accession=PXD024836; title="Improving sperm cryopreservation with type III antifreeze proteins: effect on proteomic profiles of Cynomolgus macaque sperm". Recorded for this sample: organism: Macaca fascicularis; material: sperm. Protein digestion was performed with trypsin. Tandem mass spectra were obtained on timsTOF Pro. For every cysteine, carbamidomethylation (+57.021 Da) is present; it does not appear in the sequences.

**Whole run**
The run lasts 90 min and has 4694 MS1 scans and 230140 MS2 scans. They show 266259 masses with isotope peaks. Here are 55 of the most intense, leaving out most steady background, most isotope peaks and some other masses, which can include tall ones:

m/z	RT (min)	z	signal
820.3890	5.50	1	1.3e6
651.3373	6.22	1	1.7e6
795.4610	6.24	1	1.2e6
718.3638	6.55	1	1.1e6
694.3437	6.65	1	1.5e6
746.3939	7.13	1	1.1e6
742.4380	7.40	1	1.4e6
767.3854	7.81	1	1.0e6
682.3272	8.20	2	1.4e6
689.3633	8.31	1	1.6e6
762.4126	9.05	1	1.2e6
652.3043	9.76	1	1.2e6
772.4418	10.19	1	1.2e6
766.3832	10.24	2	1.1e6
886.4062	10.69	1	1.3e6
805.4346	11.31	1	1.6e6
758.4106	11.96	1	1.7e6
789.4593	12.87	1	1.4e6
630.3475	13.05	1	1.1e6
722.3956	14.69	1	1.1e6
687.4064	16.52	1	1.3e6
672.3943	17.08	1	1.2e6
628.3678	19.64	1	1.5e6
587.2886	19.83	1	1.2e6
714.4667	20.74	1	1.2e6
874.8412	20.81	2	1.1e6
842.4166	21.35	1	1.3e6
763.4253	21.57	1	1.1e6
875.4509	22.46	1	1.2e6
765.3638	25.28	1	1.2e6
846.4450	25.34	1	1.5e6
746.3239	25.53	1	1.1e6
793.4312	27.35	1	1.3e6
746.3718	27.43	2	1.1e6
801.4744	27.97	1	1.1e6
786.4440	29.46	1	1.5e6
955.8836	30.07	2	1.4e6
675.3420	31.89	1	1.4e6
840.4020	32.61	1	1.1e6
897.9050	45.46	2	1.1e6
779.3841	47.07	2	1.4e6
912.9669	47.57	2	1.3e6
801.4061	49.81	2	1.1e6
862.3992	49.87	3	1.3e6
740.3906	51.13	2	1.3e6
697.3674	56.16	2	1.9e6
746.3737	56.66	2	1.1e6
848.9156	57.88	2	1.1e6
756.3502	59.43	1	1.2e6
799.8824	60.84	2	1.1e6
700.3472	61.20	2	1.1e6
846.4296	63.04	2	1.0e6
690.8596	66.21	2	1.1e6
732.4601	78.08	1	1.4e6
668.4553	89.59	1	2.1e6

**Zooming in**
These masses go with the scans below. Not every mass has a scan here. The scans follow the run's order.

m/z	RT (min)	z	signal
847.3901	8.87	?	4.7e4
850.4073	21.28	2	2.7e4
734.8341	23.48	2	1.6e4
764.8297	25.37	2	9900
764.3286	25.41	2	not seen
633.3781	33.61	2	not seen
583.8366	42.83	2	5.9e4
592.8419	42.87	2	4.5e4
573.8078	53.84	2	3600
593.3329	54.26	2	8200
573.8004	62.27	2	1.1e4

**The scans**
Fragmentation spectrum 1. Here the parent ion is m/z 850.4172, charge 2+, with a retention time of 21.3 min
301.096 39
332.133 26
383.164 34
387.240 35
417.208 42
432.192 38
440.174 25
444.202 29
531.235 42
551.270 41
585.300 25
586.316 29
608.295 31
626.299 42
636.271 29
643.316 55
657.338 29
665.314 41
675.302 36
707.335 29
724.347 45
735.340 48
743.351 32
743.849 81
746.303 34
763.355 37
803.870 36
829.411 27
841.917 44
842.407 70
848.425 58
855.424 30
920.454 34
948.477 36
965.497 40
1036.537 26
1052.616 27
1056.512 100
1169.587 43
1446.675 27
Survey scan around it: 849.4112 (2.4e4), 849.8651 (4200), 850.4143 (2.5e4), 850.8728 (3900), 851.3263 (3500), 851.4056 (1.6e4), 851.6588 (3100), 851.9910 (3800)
What each peak is:
y6	735.340
y7	848.425
y9	1056.512
y10	1169.587
y10 2+	585.300
y13 2+	743.351
b5	531.235
b9	965.497
b10	1036.537
b6-H2O	626.299
b7-H2O	763.355
b9-NH3	948.477
prec-NH3 2+	841.917
Match: TINSDIHAIAQCTQK
Certainty: 0.90

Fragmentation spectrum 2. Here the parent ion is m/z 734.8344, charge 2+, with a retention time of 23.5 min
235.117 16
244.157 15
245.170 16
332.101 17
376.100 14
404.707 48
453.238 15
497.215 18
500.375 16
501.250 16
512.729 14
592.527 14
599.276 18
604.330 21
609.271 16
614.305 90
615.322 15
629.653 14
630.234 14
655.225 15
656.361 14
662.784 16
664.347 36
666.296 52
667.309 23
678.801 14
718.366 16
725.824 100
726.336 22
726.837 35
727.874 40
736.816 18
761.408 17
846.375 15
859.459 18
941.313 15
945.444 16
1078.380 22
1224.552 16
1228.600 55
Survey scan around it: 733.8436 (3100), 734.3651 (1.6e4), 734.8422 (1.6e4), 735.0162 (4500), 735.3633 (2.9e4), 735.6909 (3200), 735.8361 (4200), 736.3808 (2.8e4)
What each peak is: no assignments
Match: no reliable match

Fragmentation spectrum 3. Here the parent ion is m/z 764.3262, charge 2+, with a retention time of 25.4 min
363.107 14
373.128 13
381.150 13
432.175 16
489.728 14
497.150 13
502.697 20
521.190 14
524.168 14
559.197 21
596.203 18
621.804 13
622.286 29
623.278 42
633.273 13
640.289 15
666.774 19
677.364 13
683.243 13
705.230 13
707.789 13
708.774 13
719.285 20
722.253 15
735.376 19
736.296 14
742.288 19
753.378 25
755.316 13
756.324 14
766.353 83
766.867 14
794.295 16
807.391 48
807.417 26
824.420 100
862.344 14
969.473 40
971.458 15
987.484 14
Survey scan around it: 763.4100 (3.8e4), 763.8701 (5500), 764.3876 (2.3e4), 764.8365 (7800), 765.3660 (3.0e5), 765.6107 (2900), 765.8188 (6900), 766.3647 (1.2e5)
What each peak is:
y5	622.286
y6	735.376
y8	969.473
b3	373.128
b5	559.197
b6	722.253
b6-NH3	705.230
prec-H2O 2+	755.316
Match: DEQDAYAINSYT(-18.01)R
Certainty: 0.20
Alternatives: DEQDAYAINS(-18.01)YTR - 0.10
These differ only in where the modification sits.

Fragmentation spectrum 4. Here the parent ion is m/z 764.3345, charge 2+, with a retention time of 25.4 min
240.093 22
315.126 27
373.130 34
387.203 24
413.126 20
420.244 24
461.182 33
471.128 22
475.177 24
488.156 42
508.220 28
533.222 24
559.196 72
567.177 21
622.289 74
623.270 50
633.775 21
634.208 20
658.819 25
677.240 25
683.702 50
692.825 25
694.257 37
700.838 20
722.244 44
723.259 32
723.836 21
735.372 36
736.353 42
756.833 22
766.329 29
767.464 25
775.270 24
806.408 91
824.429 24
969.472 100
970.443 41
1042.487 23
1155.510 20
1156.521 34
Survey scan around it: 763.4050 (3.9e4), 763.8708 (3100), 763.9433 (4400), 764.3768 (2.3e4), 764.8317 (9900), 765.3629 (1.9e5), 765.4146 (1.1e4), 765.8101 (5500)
What each peak is:
y5	622.289
y6	735.372
y7	806.408
y8	969.472
b3	373.130
b4	488.156
b5	559.196
b4-NH3	471.128
internal QDA	315.126
Match: DEQDAYAINSYT(-18.01)R
Certainty: 0.50
Alternatives: DEQDAYAINS(-18.01)YTR - 0.35
These differ only in where the modification sits.

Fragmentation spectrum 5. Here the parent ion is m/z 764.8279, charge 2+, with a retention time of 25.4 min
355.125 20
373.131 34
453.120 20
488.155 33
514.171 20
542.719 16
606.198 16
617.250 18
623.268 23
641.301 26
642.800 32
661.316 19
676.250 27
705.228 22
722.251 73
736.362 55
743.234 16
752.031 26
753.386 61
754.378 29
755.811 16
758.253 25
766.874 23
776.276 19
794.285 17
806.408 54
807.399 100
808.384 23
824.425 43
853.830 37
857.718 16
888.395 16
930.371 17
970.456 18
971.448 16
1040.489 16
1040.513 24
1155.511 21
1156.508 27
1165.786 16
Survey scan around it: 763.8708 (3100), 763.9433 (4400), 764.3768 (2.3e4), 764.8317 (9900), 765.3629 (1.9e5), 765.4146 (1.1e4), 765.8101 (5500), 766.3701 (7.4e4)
What each peak is:
y5	623.268
y6	736.362
y7	807.399
y8	970.456
y10	1156.508
y11 2+	642.800
b3	373.131
b4	488.155
b6	722.251
b3-H2O	355.125
b6-NH3	705.228
b7-NH3	776.276
prec-H2O 2+	755.811
Match: DEQDAYAIN(-17.03)SYTR
Certainty: 0.65

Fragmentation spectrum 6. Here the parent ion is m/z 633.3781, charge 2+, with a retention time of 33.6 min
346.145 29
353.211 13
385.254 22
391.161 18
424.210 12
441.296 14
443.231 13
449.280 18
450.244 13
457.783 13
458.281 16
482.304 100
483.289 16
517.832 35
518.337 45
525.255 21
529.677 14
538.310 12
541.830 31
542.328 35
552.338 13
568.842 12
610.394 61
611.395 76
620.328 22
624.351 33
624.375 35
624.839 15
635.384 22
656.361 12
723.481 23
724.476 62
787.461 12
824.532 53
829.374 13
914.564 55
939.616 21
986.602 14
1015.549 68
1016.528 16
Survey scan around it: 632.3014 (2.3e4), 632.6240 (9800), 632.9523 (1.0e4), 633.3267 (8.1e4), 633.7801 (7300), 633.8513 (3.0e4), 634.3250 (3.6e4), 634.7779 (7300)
What each peak is:
y3	385.254
y4	482.304
y5	610.394
y6	723.481
y7	824.532
y9 2+	517.832
b7	656.361
y10-H2O 2+	552.338
b5-H2O	424.210
b6-H2O	525.255
prec-H2O 2+	624.375
Match: SGSPLTLKPPLR
Certainty: 0.99

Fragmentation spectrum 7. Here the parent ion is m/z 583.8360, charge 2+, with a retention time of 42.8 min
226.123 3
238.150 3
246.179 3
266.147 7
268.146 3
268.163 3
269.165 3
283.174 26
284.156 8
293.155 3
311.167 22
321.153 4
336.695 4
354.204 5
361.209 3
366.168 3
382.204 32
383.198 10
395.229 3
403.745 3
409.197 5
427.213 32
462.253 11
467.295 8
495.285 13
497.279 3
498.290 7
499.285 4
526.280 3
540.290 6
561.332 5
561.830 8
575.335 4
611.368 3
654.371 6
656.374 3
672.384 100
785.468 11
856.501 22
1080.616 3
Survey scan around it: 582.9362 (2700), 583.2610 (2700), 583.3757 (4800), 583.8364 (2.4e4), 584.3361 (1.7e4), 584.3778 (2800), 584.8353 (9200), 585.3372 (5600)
What each peak is:
y2	246.179
y3	361.209
y4	462.253
y5	575.335
y6	672.384
y6 2+	336.695
y7	785.468
y8	856.501
b3	311.167
b4	382.204
b5	495.285
y6-H2O	654.371
b3-H2O	293.155
a3	283.174
a5	467.295
internal T(-18.01)LA	268.163
internal PLTD	427.213
internal PLTDV	526.280
Match: NT(-18.01)LAIPLTDVK
Certainty: 0.85

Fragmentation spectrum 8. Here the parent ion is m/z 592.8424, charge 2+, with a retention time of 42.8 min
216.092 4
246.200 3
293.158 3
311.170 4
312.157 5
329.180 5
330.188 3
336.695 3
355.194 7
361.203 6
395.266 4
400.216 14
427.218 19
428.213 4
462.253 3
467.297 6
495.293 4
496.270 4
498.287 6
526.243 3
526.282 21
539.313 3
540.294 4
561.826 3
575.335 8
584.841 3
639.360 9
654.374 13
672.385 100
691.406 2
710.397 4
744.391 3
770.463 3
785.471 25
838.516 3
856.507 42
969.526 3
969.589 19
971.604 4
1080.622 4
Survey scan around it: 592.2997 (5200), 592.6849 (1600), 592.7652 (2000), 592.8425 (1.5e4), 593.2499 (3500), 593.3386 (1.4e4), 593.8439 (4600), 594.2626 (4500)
Against scan 7, this peptide measures about 18.01 Da heavier. Shared peaks include scan 7's y3, y4, y5, y6, y6 2+, y7 and y8. Shifted by that mass: scan 7's b3 to 329.180, b4 to 400.216.
What each peak is:
y3	361.203
y4	462.253
y5	575.335
y6	672.385
y6 2+	336.695
y7	785.471
y8	856.507
y9	969.589
b3	329.180
b4	400.216
y6-H2O	654.374
b3-H2O	311.170
b3-NH3	312.157
b5-H2O	495.293
b5-NH3	496.270
internal PLTD	427.218
internal PLTDV	526.282
Match: NTLAIPLTDVK
Certainty: 0.99

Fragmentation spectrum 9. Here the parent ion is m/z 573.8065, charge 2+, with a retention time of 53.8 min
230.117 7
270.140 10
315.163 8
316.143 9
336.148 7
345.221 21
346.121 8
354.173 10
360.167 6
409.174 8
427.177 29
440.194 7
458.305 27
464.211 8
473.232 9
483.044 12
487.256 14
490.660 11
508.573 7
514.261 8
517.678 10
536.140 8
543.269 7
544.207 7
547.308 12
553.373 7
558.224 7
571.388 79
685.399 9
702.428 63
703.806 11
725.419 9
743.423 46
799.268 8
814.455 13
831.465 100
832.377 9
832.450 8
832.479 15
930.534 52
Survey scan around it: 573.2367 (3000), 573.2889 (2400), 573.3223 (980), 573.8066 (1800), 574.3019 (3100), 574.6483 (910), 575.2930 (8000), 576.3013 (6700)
What each peak is:
y3	345.221
y4	458.305
y5	571.388
y6	702.428
y7	831.465
y8	930.534
y6-NH3	685.399
b4-H2O	427.177
internal EMLI	487.256
Match: ESVEMLILGR
Certainty: 0.99

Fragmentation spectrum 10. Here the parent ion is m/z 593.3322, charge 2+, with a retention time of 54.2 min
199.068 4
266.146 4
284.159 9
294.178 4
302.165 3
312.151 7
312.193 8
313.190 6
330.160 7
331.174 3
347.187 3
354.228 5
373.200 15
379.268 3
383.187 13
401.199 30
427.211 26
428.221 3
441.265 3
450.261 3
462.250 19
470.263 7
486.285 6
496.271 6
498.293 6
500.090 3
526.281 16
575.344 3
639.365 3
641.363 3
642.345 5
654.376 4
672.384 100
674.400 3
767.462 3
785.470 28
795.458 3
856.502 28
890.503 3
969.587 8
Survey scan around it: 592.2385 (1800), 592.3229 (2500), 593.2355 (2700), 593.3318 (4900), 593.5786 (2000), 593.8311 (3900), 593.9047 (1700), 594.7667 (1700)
Compared with scan 8, the neutral mass is about 0.98 Da heavier. Recurring here: that scan's y4, y6, y7, y8 and y9. Shifted by that mass: that scan's b3 to 330.160, b4 to 401.199.
What each peak is:
y4	462.250
y6	672.384
y7	785.470
y8	856.502
y9	969.587
b3	330.160
b4	401.199
y6-H2O	654.376
y7-H2O	767.462
b2-H2O	199.068
b3-H2O	312.151
b4-H2O	383.187
b5-H2O	496.271
a3	302.165
internal PLTD	427.211
internal PLTDV	526.281
Match: N(+0.98)TLAIPLTDVK
Certainty: 0.98

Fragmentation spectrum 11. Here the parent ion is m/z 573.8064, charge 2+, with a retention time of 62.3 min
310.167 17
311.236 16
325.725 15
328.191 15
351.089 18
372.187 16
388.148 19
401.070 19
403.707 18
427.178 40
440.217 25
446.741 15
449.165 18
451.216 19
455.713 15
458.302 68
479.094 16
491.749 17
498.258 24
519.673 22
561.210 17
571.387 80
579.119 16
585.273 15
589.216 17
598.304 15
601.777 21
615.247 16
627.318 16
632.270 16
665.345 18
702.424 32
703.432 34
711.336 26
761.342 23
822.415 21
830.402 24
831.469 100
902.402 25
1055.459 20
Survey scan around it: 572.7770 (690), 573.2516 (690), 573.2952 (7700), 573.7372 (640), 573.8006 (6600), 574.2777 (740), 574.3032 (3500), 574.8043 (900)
Same precursor as scan 9, but 8 min later. Recurring here: that scan's y4, y5, y6 and y7.
What each peak is:
y4	458.302
y5	571.387
y6	702.424
y7	831.469
b4-H2O	427.178
Match: ESVEMLILGR
Certainty: 0.80

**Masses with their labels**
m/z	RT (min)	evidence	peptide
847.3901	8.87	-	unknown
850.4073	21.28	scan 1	TINSDIHAIAQCTQK
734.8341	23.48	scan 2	unknown
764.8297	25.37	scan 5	DEQDAYAIN(-17.03)SYTR (uncertain)
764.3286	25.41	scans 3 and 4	DEQDAYAINSYT(-18.01)R (site uncertain)
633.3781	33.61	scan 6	SGSPLTLKPPLR
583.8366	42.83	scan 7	NT(-18.01)LAIPLTDVK
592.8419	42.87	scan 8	NTLAIPLTDVK
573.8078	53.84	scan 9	ESVEMLILGR
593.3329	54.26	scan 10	N(+0.98)TLAIPLTDVK
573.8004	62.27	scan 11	ESVEMLILGR (uncertain)